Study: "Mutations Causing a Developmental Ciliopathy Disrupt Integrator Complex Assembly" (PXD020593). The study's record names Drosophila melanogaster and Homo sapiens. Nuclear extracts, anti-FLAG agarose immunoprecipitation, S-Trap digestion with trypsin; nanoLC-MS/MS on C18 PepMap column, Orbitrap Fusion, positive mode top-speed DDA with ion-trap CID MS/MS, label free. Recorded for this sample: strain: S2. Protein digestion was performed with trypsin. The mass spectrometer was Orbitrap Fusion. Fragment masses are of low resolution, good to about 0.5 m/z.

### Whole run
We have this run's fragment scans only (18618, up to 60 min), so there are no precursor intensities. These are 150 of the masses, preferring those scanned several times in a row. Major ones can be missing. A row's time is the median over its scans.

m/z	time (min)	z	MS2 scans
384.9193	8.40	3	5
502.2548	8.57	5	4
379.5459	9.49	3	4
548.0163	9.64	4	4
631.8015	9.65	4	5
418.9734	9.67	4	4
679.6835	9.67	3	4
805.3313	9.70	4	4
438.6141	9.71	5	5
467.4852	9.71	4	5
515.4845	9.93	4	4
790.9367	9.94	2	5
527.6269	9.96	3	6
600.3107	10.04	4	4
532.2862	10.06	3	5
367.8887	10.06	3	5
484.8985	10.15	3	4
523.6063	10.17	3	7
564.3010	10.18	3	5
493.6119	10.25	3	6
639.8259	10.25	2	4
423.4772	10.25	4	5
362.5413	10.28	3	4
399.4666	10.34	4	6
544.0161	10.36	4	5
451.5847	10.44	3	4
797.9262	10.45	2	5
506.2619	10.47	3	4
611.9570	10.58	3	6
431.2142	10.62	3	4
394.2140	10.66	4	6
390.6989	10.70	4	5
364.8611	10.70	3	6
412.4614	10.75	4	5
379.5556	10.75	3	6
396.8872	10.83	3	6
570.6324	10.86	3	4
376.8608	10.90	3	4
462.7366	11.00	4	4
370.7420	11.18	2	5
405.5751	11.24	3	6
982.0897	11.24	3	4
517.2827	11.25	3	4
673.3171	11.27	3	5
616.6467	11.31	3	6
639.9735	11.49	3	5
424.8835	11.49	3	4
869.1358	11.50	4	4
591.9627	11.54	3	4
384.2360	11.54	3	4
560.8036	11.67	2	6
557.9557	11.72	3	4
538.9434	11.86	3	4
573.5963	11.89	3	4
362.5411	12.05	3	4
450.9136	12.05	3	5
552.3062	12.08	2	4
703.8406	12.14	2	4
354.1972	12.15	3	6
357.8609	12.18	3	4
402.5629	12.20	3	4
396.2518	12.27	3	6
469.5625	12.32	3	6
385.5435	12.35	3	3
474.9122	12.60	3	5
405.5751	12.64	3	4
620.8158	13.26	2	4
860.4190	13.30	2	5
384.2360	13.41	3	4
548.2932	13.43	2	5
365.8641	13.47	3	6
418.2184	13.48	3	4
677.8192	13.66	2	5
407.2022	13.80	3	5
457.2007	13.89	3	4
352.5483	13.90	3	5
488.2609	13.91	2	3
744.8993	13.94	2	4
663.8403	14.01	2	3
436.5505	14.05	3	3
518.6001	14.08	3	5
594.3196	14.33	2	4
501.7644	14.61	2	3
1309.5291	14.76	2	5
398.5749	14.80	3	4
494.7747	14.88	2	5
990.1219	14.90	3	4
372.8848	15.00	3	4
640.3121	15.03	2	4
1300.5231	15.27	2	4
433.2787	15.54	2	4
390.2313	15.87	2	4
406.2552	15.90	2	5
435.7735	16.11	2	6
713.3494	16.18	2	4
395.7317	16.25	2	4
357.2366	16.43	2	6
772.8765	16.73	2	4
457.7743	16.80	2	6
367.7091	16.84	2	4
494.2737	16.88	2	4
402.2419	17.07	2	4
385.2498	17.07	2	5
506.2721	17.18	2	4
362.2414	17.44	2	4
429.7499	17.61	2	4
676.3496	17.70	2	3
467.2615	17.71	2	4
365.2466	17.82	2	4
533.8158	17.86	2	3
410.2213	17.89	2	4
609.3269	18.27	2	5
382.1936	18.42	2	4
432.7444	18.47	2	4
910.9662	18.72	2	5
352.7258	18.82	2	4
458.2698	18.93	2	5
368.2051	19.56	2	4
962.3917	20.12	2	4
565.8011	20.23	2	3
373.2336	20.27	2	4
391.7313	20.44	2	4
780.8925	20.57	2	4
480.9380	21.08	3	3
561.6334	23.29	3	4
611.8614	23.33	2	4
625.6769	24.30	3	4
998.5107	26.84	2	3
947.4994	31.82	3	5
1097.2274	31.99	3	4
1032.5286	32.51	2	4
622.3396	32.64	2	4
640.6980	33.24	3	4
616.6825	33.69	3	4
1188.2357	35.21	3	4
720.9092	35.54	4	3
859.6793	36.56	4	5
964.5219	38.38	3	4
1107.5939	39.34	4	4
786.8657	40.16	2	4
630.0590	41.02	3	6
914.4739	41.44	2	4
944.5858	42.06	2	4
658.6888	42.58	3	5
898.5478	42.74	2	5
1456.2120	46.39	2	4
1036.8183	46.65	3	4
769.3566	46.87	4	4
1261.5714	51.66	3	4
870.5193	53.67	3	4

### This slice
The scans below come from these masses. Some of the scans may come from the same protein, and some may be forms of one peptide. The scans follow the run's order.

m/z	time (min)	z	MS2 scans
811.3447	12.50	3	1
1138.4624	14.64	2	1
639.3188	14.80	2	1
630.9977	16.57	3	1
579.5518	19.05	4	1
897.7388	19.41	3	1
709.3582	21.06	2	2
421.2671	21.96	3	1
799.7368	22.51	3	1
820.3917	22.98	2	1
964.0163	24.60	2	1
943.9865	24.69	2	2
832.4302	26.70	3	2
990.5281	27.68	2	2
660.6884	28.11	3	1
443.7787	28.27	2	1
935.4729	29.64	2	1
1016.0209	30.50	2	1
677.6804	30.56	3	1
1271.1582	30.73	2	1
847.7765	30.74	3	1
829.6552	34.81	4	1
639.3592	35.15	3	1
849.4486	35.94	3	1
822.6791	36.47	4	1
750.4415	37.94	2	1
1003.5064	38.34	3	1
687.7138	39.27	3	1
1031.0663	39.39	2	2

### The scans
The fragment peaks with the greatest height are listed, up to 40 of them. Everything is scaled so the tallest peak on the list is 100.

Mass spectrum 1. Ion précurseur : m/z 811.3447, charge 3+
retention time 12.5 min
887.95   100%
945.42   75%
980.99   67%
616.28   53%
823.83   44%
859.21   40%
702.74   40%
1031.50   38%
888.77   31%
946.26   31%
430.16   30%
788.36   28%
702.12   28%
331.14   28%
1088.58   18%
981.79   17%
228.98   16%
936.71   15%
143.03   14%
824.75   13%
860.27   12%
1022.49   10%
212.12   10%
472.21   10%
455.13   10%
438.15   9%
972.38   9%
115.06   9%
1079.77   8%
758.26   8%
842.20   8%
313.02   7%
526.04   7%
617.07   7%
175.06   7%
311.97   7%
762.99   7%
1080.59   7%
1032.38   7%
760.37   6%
Suggested sequence: AANNTADGAAGDGDWADGNGNADRR
Reliability: 99%
Runners-up: none
Source protein: Protein lingerer (lig, Q86S05)
Labelled peaks:
  175.06 y1
  331.14 y2
  430.16 y8++
  616.28 y11++
  702.74 y13++
  788.36 y15++
  823.83 y16++
  887.95 y18++
  945.42 y19++
  980.99 y20++
  1031.50 y21++
  1088.58 y22++
  143.03 b2
  472.21 b5
  313.02 y2-H2O
  842.20 y8-NH3
  1022.49 y21-H2O++
  455.13 b5-NH3
  115.06 a2
  228.98 a3
  859.21 y8 or y17++
  936.71 y19-H2O++ or y19-NH3++
  972.38 y20-NH3++ or y20-H2O++

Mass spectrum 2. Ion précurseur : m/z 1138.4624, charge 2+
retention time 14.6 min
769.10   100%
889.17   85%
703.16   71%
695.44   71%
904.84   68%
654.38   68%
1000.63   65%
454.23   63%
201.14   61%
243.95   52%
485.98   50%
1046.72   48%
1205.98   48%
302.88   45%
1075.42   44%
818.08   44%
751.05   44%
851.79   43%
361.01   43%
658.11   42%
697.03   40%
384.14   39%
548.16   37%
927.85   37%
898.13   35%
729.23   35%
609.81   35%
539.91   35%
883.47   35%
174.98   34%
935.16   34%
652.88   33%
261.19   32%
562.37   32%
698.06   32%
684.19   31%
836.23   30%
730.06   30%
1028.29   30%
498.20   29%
Suggested sequence: AANNTADGAAGDGDWADGNGNADR
Reliability: 90%
Runners-up: none
Source protein: Protein lingerer (lig, Q86S05)
Labelled peaks:
  174.98 y1
  361.01 y3
  703.16 y7
  818.08 y8
  889.17 y9
  1075.42 y10
  658.11 b7

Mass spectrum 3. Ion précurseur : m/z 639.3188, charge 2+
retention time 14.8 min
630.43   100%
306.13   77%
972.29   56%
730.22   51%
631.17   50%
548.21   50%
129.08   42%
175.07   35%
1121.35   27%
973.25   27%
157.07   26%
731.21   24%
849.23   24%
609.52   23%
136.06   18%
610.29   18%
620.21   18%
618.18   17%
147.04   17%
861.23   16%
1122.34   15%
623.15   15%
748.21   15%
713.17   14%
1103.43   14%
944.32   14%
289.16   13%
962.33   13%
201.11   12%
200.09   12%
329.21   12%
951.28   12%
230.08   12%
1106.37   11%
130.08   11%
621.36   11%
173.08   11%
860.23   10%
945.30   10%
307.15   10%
Suggested sequence: RPYPTDIEMR
Reliability: 98%
Runners-up: none
Source protein: Mediator of RNA polymerase II transcription subunit 4 (MED4, Q9VS38)
Labelled peaks:
  175.07 y1
  306.13 y2
  548.21 y4
  861.23 y7
  1121.35 y9
  730.22 b6
  972.29 b8
  1103.43 b9
  157.07 y1-H2O
  713.17 b6-NH3
  129.08 a1
  630.43 parent-H2O++
  631.17 parent-NH3++
  136.06 imm Y
  731.21 b6 13C
  973.25 b8 13C
  1122.34 y9 13C

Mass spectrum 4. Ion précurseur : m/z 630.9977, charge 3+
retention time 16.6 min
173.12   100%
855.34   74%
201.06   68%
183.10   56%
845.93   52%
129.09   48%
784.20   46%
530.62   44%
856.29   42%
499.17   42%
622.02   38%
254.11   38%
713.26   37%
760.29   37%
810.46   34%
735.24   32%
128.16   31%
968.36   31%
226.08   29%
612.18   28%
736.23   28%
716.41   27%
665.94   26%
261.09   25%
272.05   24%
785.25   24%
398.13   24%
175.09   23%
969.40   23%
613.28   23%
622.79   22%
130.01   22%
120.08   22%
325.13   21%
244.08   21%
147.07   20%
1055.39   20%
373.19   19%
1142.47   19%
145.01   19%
Suggested sequence: VTATSTTSSSIAATLTHNK
Reliability: 99%
Runners-up: none
Source protein: LD22513p (Rcd1, Q8T076)
Labelled peaks:
  147.07 y1
  261.09 y2
  398.13 y3
  499.17 y4
  612.18 y5
  713.26 y6
  784.20 y7
  855.34 y8
  968.36 y9
  1055.39 y10
  1142.47 y11
  665.94 y13++
  716.41 y14++
  760.29 y15++
  810.46 y16++
  845.93 y17++
  201.06 b2
  272.05 b3
  373.19 b4
  173.12 a2
  244.08 a3
  785.25 y7 13C
  856.29 y8 13C
  969.40 y9 13C

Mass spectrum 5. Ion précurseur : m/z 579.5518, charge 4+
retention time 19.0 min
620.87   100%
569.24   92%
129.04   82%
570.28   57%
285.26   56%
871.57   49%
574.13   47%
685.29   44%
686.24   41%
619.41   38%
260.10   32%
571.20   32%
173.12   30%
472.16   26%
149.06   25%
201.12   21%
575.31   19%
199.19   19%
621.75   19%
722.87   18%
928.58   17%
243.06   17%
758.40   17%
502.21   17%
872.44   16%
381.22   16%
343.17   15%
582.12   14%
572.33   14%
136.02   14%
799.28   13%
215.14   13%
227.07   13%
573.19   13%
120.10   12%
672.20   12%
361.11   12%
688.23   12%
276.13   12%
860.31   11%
Suggested sequence: MQTVNPEFKPPADYKPPVTR
Reliability: 99%
Runners-up: none
Source protein: Branchpoint-bridging protein (SF1, Q9VEJ1)
Labelled peaks:
  276.13 y2
  472.16 y4
  569.24 y5
  285.26 y5++
  860.31 y7
  620.87 y11++
  685.29 y12++
  758.40 y13++
  871.57 y15++
  928.58 y16++
  619.41 y16+++
  260.10 b2
  361.11 b3
  574.13 b5
  243.06 b2-NH3
  343.17 b3-H2O
  120.10 imm F
  136.02 imm Y

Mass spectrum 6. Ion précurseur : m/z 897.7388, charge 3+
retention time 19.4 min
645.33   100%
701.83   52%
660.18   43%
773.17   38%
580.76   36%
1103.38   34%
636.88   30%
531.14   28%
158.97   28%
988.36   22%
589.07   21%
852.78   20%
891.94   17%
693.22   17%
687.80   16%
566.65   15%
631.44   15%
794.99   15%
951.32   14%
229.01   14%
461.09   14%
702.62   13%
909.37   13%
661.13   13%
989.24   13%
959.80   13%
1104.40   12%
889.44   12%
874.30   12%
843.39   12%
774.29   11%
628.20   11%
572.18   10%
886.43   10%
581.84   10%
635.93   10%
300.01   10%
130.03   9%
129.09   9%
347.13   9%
Suggested sequence: GGNANEDHHEVELWDNTIAQNAEK
Reliability: 99%
Runners-up: none
Source protein: Protein lingerer (lig, Q86S05)
Labelled peaks:
  347.13 y3
  461.09 y4
  589.07 y5
  660.18 y6
  773.17 y7
  874.30 y8
  988.36 y9
  1103.38 y10
  229.01 b3
  300.01 b4
  531.14 b10++
  580.76 b11++
  794.99 b14++
  852.78 b15++
  909.37 b16++
  959.80 b17++
  572.18 y5-NH3
  645.33 b12++ or y11++
  701.83 y12++ or b13++
  891.94 parent-H2O+++
  158.97 imm W
  661.13 y6 13C
  774.29 y7 13C
  989.24 y9 13C
  1104.40 y10 13C

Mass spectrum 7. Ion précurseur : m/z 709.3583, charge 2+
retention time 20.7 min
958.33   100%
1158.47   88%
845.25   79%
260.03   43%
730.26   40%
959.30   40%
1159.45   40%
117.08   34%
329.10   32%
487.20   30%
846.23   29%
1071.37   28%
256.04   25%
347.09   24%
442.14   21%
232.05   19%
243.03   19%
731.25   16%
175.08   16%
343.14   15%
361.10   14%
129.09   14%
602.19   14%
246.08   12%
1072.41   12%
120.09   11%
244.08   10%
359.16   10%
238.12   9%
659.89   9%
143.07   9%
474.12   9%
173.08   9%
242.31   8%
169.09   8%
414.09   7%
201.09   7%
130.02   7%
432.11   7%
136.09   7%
Suggested sequence: VC[Carbamidomethyl]SILDQDQLAR
Reliability: 99%
Runners-up: none
Source protein: LD22513p (Rcd1, Q8T076)
Labelled peaks:
  175.08 y1
  246.08 y2
  359.16 y3
  487.20 y4
  602.19 y5
  730.26 y6
  845.25 y7
  958.33 y8
  1071.37 y9
  1158.47 y10
  659.89 y11++
  260.03 b2
  347.09 b3
  414.09 y7-H2O++
  329.10 b3-H2O
  442.14 b4-H2O
  232.05 a2
  432.11 a4
  731.25 y6 13C
  846.23 y7 13C
  959.30 y8 13C
  1072.41 y9 13C
  1159.45 y10 13C

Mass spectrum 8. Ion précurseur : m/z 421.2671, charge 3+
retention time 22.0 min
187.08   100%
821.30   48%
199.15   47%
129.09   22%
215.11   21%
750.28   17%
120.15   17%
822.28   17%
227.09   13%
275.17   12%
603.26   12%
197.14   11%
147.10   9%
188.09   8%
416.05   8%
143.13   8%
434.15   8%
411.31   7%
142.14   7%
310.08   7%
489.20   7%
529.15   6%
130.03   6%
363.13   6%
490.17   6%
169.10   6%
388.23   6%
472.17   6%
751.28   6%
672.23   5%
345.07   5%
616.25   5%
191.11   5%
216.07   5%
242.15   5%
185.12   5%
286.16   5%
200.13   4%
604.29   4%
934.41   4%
Suggested sequence: LLTIAFNTLKK
Reliability: 99%
Runners-up: none
Source protein: Large ribosomal subunit protein eL14 (RpL14, P55841)
Labelled peaks:
  147.10 y1
  275.17 y2
  388.23 y3
  489.20 y4
  603.26 y5
  750.28 y6
  821.30 y7
  411.31 y7++
  934.41 y8
  227.09 b2
  129.09 y1-H2O
  472.17 y4-NH3
  310.08 b3-H2O
  199.15 a2
  120.15 imm F
  604.29 y5 13C
  751.28 y6 13C
  822.28 y7 13C

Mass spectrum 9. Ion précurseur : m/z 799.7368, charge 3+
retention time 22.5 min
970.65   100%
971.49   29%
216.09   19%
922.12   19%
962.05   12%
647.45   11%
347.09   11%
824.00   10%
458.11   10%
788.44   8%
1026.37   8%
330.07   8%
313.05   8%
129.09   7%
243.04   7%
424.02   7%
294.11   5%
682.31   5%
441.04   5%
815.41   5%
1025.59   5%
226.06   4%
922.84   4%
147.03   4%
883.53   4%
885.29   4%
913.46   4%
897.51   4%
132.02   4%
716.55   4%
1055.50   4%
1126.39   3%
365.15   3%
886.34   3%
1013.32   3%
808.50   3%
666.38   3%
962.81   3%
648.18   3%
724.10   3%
Suggested sequence: TNNQPPLQQLHLQYNNEAFK
Reliability: 99%
Runners-up: none
Source protein: LD42058p (ssp2, Q9VUA5)
Labelled peaks:
  147.03 y1
  294.11 y2
  365.15 y3
  885.29 y7
  1013.32 y8
  922.12 y15++
  970.65 y16++
  647.45 y16+++
  216.09 b2
  330.07 b3
  458.11 b4
  129.09 y1-H2O
  347.09 y3-H2O
  1025.59 y17-H2O++
  313.05 b3-NH3
  441.04 b4-NH3

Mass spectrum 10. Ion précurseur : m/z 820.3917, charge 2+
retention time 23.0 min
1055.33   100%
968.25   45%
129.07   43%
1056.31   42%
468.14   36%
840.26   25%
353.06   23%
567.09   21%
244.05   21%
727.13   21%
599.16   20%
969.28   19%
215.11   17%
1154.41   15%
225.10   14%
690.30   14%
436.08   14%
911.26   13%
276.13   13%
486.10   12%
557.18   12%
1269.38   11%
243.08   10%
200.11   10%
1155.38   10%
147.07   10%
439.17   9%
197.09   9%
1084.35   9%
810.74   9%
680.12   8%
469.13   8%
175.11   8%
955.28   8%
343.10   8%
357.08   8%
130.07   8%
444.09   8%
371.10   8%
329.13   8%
Suggested sequence: ELQDVSGALQC[Carbamidomethyl]YTR
Reliability: 99%
Runners-up: none
Source protein: UDP-N-acetylglucosamine--peptide N-acetylglucosaminyltransferase 110 kDa subunit (sxc, Q7KJA9)
Labelled peaks:
  175.11 y1
  276.13 y2
  439.17 y3
  599.16 y4
  727.13 y5
  840.26 y6
  911.26 y7
  968.25 y8
  1055.33 y9
  1154.41 y10
  1269.38 y11
  243.08 b2
  371.10 b3
  486.10 b4
  690.30 y12-H2O++
  225.10 b2-H2O
  353.06 b3-H2O
  468.14 b4-H2O
  567.09 b5-H2O
  215.11 a2
  343.10 a3
  557.18 a5
  969.28 y8 13C
  1056.31 y9 13C
  1155.38 y10 13C

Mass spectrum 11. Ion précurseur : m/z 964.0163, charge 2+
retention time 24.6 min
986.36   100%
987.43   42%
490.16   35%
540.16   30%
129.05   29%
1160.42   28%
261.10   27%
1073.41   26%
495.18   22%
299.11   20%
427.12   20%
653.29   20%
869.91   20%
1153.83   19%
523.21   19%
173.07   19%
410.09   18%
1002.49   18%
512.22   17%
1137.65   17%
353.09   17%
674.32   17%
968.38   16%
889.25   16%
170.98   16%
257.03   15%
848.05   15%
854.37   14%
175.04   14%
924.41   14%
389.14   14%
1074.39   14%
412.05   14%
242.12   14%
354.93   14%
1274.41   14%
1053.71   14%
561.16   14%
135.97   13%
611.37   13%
Suggested sequence: GLQQLLNSSPGGTLATQNK
Reliability: 99%
Runners-up: none
Source protein: LD22513p (Rcd1, Q8T076)
Labelled peaks:
  261.10 y2
  389.14 y3
  490.16 y4
  561.16 y5
  674.32 y6
  889.25 y9
  986.36 y10
  1073.41 y11
  1160.42 y12
  1274.41 y13
  170.98 b2
  299.11 b3
  427.12 b4
  540.16 b5
  653.29 b6
  854.37 b8
  129.05 y1-H2O
  968.38 y10-H2O
  869.91 y17-H2O++
  410.09 b4-NH3
  523.21 b5-NH3
  924.41 b9-NH3
  512.22 a5
  987.43 y10 13C
  1074.39 y11 13C

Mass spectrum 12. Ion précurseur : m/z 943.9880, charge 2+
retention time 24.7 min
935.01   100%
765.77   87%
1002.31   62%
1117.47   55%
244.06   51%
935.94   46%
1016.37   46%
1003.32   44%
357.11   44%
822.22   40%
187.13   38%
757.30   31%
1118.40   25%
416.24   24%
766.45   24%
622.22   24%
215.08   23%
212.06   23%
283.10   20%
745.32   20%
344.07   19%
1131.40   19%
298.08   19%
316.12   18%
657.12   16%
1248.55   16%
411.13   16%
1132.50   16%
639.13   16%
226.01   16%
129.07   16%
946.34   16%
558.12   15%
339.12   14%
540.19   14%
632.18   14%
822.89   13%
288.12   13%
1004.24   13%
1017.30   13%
Suggested sequence: QDLPNAMTAAELTDKLR
Reliability: 99%
Runners-up: none
Source protein: ADP ribosylation factor 4 (Arf4, P40945)
Labelled peaks:
  288.12 y2
  416.24 y3
  632.18 y5
  745.32 y6
  1016.37 y9
  1117.47 y10
  1248.55 y11
  765.77 y14++
  822.22 y15++
  244.06 b2
  357.11 b3
  639.13 b6
  226.01 b2-H2O
  339.12 b3-H2O
  622.22 b6-NH3
  540.19 a5
  935.01 parent-H2O++
  1017.30 y9 13C
  1118.40 y10 13C

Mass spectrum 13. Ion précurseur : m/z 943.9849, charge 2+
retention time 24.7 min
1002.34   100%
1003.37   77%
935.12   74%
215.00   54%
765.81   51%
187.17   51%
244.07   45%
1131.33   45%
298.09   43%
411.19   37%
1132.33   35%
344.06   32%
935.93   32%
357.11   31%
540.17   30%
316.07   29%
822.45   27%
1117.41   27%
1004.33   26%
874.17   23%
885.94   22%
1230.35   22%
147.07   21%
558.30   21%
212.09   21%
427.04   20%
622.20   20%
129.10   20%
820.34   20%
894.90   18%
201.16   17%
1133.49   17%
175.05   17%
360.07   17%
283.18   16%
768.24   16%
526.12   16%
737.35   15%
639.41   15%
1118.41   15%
The same precursor as scan 12 and at about the same time. Shared peaks include that scan's b2, b3, b6, y10, y14++ and y15++.
Suggested sequence: QDLPNAMTAAELTDKLR
Reliability: 90%
Runners-up: none
Source protein: ADP ribosylation factor 4 (Arf4, P40945)
Labelled peaks:
  175.05 y1
  874.17 y7
  1117.41 y10
  765.81 y14++
  822.45 y15++
  244.07 b2
  357.11 b3
  639.41 b6
  622.20 b6-NH3
  540.17 a5
  935.12 parent-H2O++
  1118.41 y10 13C

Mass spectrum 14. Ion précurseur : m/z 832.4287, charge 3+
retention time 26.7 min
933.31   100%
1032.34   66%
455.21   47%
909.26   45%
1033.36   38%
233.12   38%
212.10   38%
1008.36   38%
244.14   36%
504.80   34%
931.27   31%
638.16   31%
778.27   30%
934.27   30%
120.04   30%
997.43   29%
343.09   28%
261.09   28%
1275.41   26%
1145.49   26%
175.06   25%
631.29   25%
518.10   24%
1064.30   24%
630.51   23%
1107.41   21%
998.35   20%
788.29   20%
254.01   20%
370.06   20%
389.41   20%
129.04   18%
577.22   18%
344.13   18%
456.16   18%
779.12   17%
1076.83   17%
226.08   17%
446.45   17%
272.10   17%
Suggested sequence: QLTHNAIMVVLPNMPTTGTVSDR
Reliability: 99%
Runners-up: none
Source protein: LD22513p (Rcd1, Q8T076)
Labelled peaks:
  175.06 y1
  577.22 y5
  933.31 y9
  1064.30 y10
  1275.41 y12
  638.16 y12++
  1076.83 y20++
  343.09 b3
  778.27 b7
  909.26 b8
  455.21 b8++
  504.80 b9++
  1107.41 b10
  931.27 b17++
  1008.36 b9 or y19++
  779.12 b7 13C
  934.27 y9 13C

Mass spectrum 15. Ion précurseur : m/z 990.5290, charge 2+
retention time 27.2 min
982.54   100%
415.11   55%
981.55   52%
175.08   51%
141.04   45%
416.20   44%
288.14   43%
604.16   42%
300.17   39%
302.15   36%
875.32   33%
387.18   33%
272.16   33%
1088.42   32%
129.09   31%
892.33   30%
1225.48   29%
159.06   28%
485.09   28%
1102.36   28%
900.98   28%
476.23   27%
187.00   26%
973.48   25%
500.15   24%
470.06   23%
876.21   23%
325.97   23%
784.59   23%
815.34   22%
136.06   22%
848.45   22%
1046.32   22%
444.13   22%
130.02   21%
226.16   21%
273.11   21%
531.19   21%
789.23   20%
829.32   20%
Suggested sequence: IGNQNLDHVAETIVSITR
Reliability: 90%
Runners-up: none
Source protein: LD22513p (Rcd1, Q8T076)
Labelled peaks:
  175.08 y1
  476.23 y4
  1088.42 y10
  1225.48 y11
  784.59 y14++
  848.45 y15++
  892.33 b8
  875.32 b8-NH3
  973.48 b9-H2O
  981.55 parent-H2O++
  876.21 b8-NH3 13C

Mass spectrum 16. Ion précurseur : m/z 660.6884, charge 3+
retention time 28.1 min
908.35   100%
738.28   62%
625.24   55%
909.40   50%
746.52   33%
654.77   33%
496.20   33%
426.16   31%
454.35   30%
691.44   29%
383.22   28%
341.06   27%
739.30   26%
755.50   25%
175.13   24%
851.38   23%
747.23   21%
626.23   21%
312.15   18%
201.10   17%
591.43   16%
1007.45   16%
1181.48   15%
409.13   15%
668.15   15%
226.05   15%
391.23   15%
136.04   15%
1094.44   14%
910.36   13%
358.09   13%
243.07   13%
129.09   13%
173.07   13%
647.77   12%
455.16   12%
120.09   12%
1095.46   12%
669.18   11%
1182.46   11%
Suggested sequence: QNDIQSLSSVGLLELAHR
Reliability: 99%
Runners-up: none
Source protein: UDP-N-acetylglucosamine--peptide N-acetylglucosaminyltransferase 110 kDa subunit (sxc, Q7KJA9)
Labelled peaks:
  175.13 y1
  312.15 y2
  383.22 y3
  496.20 y4
  625.24 y5
  738.28 y6
  851.38 y7
  426.16 y7++
  908.35 y8
  1007.45 y9
  1094.44 y10
  1181.48 y11
  591.43 y11++
  647.77 y12++
  691.44 y13++
  755.50 y14++
  243.07 b2
  358.09 b3
  746.52 y14-H2O++
  226.05 b2-NH3
  341.06 b3-NH3
  668.15 b6-H2O
  654.77 parent-H2O+++
  626.23 y5 13C
  739.30 y6 13C
  909.40 y8 13C
  1095.46 y10 13C
  1182.46 y11 13C

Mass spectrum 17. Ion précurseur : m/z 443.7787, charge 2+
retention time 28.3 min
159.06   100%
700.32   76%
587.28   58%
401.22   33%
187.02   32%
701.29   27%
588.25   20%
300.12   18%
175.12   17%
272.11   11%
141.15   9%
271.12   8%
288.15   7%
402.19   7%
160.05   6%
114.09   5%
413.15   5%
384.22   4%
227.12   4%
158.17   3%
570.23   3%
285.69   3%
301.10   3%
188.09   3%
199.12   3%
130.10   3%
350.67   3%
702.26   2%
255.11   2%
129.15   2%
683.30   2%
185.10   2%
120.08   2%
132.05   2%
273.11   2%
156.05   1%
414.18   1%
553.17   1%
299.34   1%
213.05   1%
Suggested sequence: SVLWLLR
Reliability: 99%
Runners-up: none
Source protein: UDP-N-acetylglucosamine--peptide N-acetylglucosaminyltransferase 110 kDa subunit (sxc, Q7KJA9)
Labelled peaks:
  175.12 y1
  288.15 y2
  401.22 y3
  587.28 y4
  700.32 y5
  350.67 y5++
  187.02 b2
  300.12 b3
  271.12 y2-NH3
  384.22 y3-NH3
  570.23 y4-NH3
  272.11 a3
  402.19 y3 13C
  588.25 y4 13C
  701.29 y5 13C

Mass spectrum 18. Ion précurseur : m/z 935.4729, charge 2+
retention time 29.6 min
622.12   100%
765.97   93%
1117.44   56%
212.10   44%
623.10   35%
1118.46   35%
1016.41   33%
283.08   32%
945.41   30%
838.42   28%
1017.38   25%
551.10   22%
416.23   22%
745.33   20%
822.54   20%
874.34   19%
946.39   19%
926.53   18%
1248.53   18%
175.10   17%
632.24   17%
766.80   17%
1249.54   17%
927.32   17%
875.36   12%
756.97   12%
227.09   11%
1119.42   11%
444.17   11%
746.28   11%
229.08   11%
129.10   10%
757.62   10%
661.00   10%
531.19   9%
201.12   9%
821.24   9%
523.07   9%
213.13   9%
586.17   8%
Compared with scan 13, the neutral mass is about 17.02 Da lighter. The peaks in common include that scan's y1, y7, y10, y14++ and y15++. Shifted by that mass: that scan's b2 to 227.09, b6 to 622.12.
Suggested sequence: [Gln->pyro-Glu]-QDLPNAMTAAELTDKLR
Reliability: 99%
Runners-up: none
Source protein: ADP ribosylation factor 4 (Arf4, P40945)
Labelled peaks:
  175.10 y1
  416.23 y3
  531.19 y4
  632.24 y5
  745.33 y6
  874.34 y7
  945.41 y8
  1016.41 y9
  1117.44 y10
  1248.53 y11
  765.97 y14++
  822.54 y15++
  227.09 b2
  551.10 b5
  622.12 b6
  756.97 y14-H2O++
  523.07 a5
  926.53 parent-H2O++
  623.10 b6 13C
  746.28 y6 13C
  875.36 y7 13C
  946.39 y8 13C
  1017.38 y9 13C
  1118.46 y10 13C
  1249.54 y11 13C

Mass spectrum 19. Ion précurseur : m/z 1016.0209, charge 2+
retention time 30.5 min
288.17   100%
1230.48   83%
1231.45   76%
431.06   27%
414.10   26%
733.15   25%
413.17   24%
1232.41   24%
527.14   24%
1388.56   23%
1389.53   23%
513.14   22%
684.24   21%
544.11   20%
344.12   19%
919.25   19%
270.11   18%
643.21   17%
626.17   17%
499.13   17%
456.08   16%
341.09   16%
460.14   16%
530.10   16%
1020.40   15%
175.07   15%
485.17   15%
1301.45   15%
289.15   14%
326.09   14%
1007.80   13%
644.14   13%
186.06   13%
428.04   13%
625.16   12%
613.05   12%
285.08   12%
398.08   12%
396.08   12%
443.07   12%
Suggested sequence: ISSANAVSAPLTWC[Carbamidomethyl]IGDLR
Reliability: 99%
Runners-up: none
Source protein: Mediator of RNA polymerase II transcription subunit 4 (MED4, Q9VS38)
Labelled peaks:
  175.07 y1
  288.17 y2
  460.14 y4
  733.15 y6
  919.25 y7
  1020.40 y8
  1230.48 y10
  1301.45 y11
  1388.56 y12
  544.11 b6
  643.21 b7
  443.07 y4-NH3
  341.09 b4-H2O
  456.08 b5-NH3
  527.14 b6-NH3
  625.16 b7-H2O
  626.17 b7-NH3
  270.11 y2-H2O or b3-H2O
  1231.45 y10 13C
  1389.53 y12 13C

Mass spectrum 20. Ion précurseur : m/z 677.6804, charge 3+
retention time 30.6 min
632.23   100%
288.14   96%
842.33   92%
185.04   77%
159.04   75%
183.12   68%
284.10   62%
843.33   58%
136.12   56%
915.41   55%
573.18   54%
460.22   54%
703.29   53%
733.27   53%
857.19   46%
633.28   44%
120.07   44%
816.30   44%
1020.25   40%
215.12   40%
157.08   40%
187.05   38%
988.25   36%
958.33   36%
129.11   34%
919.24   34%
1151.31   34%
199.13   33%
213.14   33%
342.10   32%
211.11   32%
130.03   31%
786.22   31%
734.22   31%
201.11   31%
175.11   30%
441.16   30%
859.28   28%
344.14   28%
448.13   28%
The same neutral mass as scan 19, at another charge and at about the same time. The peaks in common include scan 19's y1, y2, y4, y6 and y7.
Suggested sequence: ISSANAVSAPLTWC[Carbamidomethyl]IGDLR
Reliability: 90%
Runners-up: none
Source protein: Mediator of RNA polymerase II transcription subunit 4 (MED4, Q9VS38)
Labelled peaks:
  175.11 y1
  288.14 y2
  460.22 y4
  573.18 y5
  733.27 y6
  919.24 y7
  201.11 b2
  786.22 b15++
  157.08 y1-H2O
  441.16 b10-H2O++ or b10-NH3++
  159.04 imm W
  734.22 y6 13C

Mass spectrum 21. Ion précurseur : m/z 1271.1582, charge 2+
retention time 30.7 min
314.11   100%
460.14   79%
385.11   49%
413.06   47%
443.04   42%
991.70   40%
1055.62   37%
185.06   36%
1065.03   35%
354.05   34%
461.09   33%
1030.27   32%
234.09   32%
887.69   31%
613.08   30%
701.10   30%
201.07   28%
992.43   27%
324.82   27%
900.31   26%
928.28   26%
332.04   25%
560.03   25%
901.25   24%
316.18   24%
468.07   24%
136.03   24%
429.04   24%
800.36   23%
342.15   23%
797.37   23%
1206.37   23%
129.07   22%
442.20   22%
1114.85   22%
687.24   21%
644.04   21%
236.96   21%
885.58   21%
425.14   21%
Suggested sequence: ALEVFPDFAAAHSNLASVLQQQGK
Reliability: 90%
Runners-up: none
Source protein: UDP-N-acetylglucosamine--peptide N-acetylglucosaminyltransferase 110 kDa subunit (sxc, Q7KJA9)
Labelled peaks:
  332.04 y3
  460.14 y4
  701.10 y6
  800.36 y7
  885.58 y17++
  991.70 y19++
  1065.03 y20++
  1114.85 y21++
  185.06 b2
  314.11 b3
  413.06 b4
  560.03 b5
  129.07 y1-H2O
  442.20 y4-H2O
  385.11 a4
  461.09 y4 13C

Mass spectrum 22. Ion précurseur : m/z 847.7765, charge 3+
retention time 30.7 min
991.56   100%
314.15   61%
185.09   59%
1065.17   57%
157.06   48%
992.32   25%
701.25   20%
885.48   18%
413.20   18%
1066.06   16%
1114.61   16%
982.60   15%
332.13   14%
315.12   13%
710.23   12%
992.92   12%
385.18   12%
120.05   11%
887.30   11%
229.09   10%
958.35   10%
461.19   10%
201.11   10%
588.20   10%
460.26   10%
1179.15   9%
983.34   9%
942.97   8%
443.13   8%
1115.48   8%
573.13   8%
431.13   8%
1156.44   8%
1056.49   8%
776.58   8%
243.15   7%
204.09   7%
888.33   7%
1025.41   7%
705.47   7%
Same neutral mass as scan 21, in a different charge state and at about the same time. The peaks in common include scan 21's b3, b4, y3, y4, y6, y17++, y19++ and y20++.
Suggested sequence: ALEVFPDFAAAHSNLASVLQQQGK
Reliability: 99%
Runners-up: none
Source protein: UDP-N-acetylglucosamine--peptide N-acetylglucosaminyltransferase 110 kDa subunit (sxc, Q7KJA9)
Labelled peaks:
  204.09 y2
  332.13 y3
  460.26 y4
  588.20 y5
  701.25 y6
  887.30 y8
  958.35 y9
  705.47 y13++
  776.58 y15++
  885.48 y17++
  942.97 y18++
  991.56 y19++
  1065.17 y20++
  1179.15 y22++
  185.09 b2
  314.15 b3
  413.20 b4
  443.13 y4-NH3
  982.60 y19-H2O++
  157.06 a2
  385.18 a4
  1114.61 y21++ or b11-H2O
  120.05 imm F
  888.33 y8 13C

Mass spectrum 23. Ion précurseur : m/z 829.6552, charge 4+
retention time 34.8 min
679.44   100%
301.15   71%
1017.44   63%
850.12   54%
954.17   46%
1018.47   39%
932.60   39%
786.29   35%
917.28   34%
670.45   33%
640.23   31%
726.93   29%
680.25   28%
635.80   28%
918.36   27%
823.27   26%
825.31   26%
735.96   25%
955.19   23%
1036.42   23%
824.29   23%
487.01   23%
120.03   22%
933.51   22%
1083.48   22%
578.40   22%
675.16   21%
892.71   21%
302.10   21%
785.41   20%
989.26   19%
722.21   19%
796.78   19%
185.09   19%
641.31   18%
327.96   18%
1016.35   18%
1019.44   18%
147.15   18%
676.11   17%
Suggested sequence: LGLQNNPSPDDMGIDLDELMKEVEHQLHK
Reliability: 90%
Runners-up: none
Source protein: Uncharacterized protein CG7065 (CG7065, Q7YZA2)
Labelled peaks:
  147.15 y1
  932.60 y15++
  989.26 y16++
  1017.44 y17++
  1083.48 y18++
  892.71 y23+++
  640.23 b6
  1036.42 b10
  670.45 b13++
  726.93 b14++
  954.17 b18-H2O++
  825.31 parent-H2O++++

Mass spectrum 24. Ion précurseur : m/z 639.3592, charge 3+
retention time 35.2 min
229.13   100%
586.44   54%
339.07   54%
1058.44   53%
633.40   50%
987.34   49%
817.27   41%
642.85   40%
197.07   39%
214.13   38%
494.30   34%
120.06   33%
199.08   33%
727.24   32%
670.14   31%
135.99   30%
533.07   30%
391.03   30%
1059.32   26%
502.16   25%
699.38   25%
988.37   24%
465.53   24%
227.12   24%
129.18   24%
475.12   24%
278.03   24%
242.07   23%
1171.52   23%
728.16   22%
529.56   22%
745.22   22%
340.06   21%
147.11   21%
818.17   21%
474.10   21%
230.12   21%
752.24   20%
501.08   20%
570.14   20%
Suggested sequence: QLNYLLLAGLFHLDASK
Reliability: 99%
Runners-up: none
Source protein: Myb-binding protein 1A (Mybbp1A, Q9W5E4)
Labelled peaks:
  147.11 y1
  533.07 y5
  670.14 y6
  817.27 y7
  987.34 y9
  494.30 y9++
  1058.44 y10
  529.56 y10++
  1171.52 y11
  586.44 y11++
  391.03 y11+++
  642.85 y12++
  699.38 y13++
  242.07 b2
  745.22 b6
  501.08 b4-H2O
  502.16 b4-NH3
  727.24 b6-H2O
  214.13 a2
  465.53 y8++ or b8++
  633.40 parent-H2O+++
  120.06 imm F
  135.99 imm Y
  818.17 y7 13C
  988.37 y9 13C
  1059.32 y10 13C

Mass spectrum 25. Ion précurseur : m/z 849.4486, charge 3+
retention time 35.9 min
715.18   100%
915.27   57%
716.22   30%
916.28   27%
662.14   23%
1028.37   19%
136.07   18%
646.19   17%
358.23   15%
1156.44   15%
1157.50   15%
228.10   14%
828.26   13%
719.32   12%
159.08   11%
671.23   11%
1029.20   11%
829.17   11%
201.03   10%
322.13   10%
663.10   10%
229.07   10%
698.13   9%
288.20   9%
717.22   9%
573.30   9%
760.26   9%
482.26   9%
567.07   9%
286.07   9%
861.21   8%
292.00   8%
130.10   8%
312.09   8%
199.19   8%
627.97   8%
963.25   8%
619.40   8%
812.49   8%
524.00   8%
Suggested sequence: WYQALSTITQVVQISLPNTNNR
Reliability: 90%
Runners-up: none
Source protein: LD22513p (Rcd1, Q8T076)
Labelled peaks:
  715.18 y6
  358.23 y6++
  828.26 y7
  915.27 y8
  1028.37 y9
  1156.44 y10
  627.97 y11++
  662.14 b5
  963.25 b8
  482.26 b8++
  646.19 b11++
  760.26 b13++
  698.13 y6-NH3
  619.40 y11-H2O++
  663.10 b5 13C
  716.22 y6 13C
  916.28 y8 13C
  1029.20 y9 13C

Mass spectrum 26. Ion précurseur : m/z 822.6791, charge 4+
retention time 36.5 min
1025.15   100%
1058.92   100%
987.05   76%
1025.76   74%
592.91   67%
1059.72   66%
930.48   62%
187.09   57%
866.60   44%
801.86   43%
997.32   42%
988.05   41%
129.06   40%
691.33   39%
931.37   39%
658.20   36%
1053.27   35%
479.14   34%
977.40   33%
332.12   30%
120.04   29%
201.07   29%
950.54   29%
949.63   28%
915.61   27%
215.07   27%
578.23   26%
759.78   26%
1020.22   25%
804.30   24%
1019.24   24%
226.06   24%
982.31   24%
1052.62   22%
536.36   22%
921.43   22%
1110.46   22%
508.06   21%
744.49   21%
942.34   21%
Suggested sequence: ITEAERELQNMLQEDELRDAVLLVFANK
Reliability: 99%
Runners-up: none
Source protein: ADP ribosylation factor 4 (Arf4, P40945)
Labelled peaks:
  332.12 y3
  479.14 y4
  578.23 y5
  691.33 y6
  804.30 y7
  744.49 y13++
  801.86 y14++
  866.60 y15++
  930.48 y16++
  987.05 y17++
  1052.62 y18++
  915.61 y23+++
  982.31 y25+++
  1025.15 y26+++
  1058.92 y27+++
  215.07 b2
  942.34 b8
  592.91 b10++
  129.06 y1-H2O
  921.43 y16-H2O++
  187.09 a2
  658.20 b11++ or y17+++
  120.04 imm F

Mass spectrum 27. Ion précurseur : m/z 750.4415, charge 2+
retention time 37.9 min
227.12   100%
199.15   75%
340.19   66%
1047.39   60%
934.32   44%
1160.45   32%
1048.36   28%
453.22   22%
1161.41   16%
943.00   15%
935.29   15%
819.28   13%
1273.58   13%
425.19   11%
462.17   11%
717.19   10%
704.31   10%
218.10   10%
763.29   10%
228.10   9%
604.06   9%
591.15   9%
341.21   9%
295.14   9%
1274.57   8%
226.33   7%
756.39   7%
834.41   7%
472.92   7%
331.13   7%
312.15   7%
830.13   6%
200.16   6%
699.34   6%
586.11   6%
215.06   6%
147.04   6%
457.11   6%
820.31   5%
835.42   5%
Suggested sequence: LLLLIDDIEMIAK
Reliability: 99%
Runners-up: none
Source protein: Mediator of RNA polymerase II transcription subunit 4 (MED4, Q9VS38)
Labelled peaks:
  147.04 y1
  218.10 y2
  331.13 y3
  462.17 y4
  591.15 y5
  704.31 y6
  819.28 y7
  934.32 y8
  1047.39 y9
  1160.45 y10
  1273.58 y11
  227.12 b2
  340.19 b3
  453.22 b4
  199.15 a2
  312.15 a3
  425.19 a4
  820.31 y7 13C
  935.29 y8 13C
  1048.36 y9 13C
  1161.41 y10 13C
  1274.57 y11 13C

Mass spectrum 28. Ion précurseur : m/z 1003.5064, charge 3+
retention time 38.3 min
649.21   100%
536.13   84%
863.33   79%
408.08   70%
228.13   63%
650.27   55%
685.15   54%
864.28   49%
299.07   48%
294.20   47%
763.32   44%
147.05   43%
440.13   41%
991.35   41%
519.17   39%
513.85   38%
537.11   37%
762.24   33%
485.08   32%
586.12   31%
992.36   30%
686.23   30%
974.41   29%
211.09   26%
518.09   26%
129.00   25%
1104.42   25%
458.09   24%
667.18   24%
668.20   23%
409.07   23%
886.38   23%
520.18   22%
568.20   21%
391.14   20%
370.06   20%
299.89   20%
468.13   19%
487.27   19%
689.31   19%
Suggested sequence: VQAADTVGGSTGLESLTDSDLQTLLQNFK
Reliability: 99%
Runners-up: none
Source protein: Uncharacterized protein CG7065 (CG7065, Q7YZA2)
Labelled peaks:
  147.05 y1
  294.20 y2
  408.08 y3
  536.13 y4
  649.21 y5
  762.24 y6
  863.33 y7
  991.35 y8
  1104.42 y9
  228.13 b2
  299.07 b3
  370.06 b4
  485.08 b5
  586.12 b6
  685.15 b7
  129.00 y1-H2O
  518.09 y4-H2O
  468.13 b5-NH3
  568.20 b6-H2O
  667.18 b7-H2O
  391.14 y3-NH3 or b9-H2O++
  886.38 b10 or b19-H2O++
  409.07 y3 13C
  537.11 y4 13C
  650.27 y5 13C
  686.23 b7 13C
  864.28 y7 13C
  992.36 y8 13C

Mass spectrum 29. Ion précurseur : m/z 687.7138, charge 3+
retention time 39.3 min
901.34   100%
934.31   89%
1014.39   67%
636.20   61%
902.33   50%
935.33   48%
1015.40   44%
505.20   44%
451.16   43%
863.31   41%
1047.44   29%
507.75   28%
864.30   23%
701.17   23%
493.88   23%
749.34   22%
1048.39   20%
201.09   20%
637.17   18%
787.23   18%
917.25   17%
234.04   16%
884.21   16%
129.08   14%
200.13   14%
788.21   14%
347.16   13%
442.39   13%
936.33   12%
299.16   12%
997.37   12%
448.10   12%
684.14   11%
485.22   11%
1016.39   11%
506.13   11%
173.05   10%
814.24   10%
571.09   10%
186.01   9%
Suggested sequence: ISLKDTENIIANLMGTLSK
Reliability: 99%
Runners-up: none
Source protein: Uncharacterized protein CG7065 (CG7065, Q7YZA2)
Labelled peaks:
  234.04 y2
  347.16 y3
  448.10 y4
  505.20 y5
  636.20 y6
  749.34 y7
  863.31 y8
  934.31 y9
  1047.44 y10
  201.09 b2
  787.23 b7
  901.34 b8
  451.16 b8++
  1014.39 b9
  507.75 b9++
  997.37 b9-NH3
  173.05 a2
  506.13 y5 13C
  637.17 y6 13C
  864.30 y8 13C
  902.33 b8 13C
  935.33 y9 13C
  1015.40 b9 13C
  1048.39 y10 13C

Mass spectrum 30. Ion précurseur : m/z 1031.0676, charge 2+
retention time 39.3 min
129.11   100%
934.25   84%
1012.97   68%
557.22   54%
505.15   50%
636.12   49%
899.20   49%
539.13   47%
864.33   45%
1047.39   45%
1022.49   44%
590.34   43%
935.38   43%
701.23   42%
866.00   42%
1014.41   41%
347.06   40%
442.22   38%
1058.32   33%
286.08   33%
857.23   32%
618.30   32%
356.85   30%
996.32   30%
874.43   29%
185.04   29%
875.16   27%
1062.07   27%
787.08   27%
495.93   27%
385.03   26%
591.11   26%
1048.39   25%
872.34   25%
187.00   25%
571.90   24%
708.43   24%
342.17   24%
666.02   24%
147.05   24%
The same neutral mass as scan 29, in a different charge state and at about the same time. Recurring here: scan 29's b9, y3, y5, y6, y9 and y10.
Suggested sequence: ISLKDTENIIANLMGTLSK
Reliability: 99%
Runners-up: none
Source protein: Uncharacterized protein CG7065 (CG7065, Q7YZA2)
Labelled peaks:
  147.05 y1
  347.06 y3
  505.15 y5
  636.12 y6
  934.25 y9
  1047.39 y10
  874.43 y16++
  442.22 b4
  557.22 b5
  1014.41 b9
  571.90 y11-H2O++
  539.13 b5-H2O
  996.32 b9-H2O
  286.08 a3
  935.38 y9 13C
  1048.39 y10 13C

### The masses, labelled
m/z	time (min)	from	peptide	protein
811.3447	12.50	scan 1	AANNTADGAAGDGDWADGNGNADRR	lig
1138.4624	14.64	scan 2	AANNTADGAAGDGDWADGNGNADR	lig
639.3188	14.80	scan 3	RPYPTDIEMR	MED4
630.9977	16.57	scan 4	VTATSTTSSSIAATLTHNK	Rcd1
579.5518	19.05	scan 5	MQTVNPEFKPPADYKPPVTR	SF1
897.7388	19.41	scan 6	GGNANEDHHEVELWDNTIAQNAEK	lig
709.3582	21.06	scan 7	VC[Carbamidomethyl]SILDQDQLAR	Rcd1
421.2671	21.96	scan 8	LLTIAFNTLKK	RpL14
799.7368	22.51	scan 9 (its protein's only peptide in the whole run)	TNNQPPLQQLHLQYNNEAFK	ssp2 (rests on one peptide)
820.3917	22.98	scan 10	ELQDVSGALQC[Carbamidomethyl]YTR	sxc
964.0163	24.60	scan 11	GLQQLLNSSPGGTLATQNK	Rcd1
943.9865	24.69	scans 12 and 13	QDLPNAMTAAELTDKLR	Arf4
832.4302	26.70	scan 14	QLTHNAIMVVLPNMPTTGTVSDR	Rcd1
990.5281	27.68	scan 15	IGNQNLDHVAETIVSITR	Rcd1
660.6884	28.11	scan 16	QNDIQSLSSVGLLELAHR	sxc
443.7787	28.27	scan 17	SVLWLLR	sxc
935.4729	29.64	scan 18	[Gln->pyro-Glu]-QDLPNAMTAAELTDKLR	Arf4
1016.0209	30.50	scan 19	ISSANAVSAPLTWC[Carbamidomethyl]IGDLR	MED4
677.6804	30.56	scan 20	ISSANAVSAPLTWC[Carbamidomethyl]IGDLR	MED4
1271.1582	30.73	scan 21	ALEVFPDFAAAHSNLASVLQQQGK	sxc
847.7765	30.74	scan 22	ALEVFPDFAAAHSNLASVLQQQGK	sxc
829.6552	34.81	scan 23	LGLQNNPSPDDMGIDLDELMKEVEHQLHK	CG7065
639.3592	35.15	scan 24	QLNYLLLAGLFHLDASK	Mybbp1A
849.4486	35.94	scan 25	WYQALSTITQVVQISLPNTNNR	Rcd1
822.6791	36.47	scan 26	ITEAERELQNMLQEDELRDAVLLVFANK	Arf4
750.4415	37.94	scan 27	LLLLIDDIEMIAK	MED4
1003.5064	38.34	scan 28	VQAADTVGGSTGLESLTDSDLQTLLQNFK	CG7065
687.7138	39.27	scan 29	ISLKDTENIIANLMGTLSK	CG7065
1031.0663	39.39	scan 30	ISLKDTENIIANLMGTLSK	CG7065

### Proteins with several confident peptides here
- Scans 1, 2 and 6: 3 peptides of Protein lingerer (lig, Q86S05). These scans cover residues 141-165 and 281-304 of its 1375 residues.
- Scans 3, 19, 20 and 27: 3 peptides of Mediator of RNA polymerase II transcription subunit 4 (MED4, Q9VS38). These scans cover residues 11-23 and 131-159 of its 258 residues.
- Scans 4, 7, 11, 14, 15 and 25: 6 peptides of LD22513p (Rcd1, Q8T076). These scans cover residues 238-249, 355-377, 381-420, 866-884 and 1047-1065 of its 1066 residues.
- Scans 10, 16, 17, 21 and 22: 4 peptides of UDP-N-acetylglucosamine--peptide N-acetylglucosaminyltransferase 110 kDa subunit (sxc, Q7KJA9). These scans cover residues 42-59, 382-405, 436-449 and 891-897 of its 1059 residues.
- Scans 12, 13, 18 and 26: 2 peptides of ADP ribosylation factor 4 (Arf4, P40945). These scans cover residues 100-144 of its 180 residues.
- Scans 23, 28, 29 and 30: 3 peptides of Uncharacterized protein CG7065 (CG7065, Q7YZA2). These scans cover residues 777-805, 821-849 and 1043-1061 of its 1231 residues.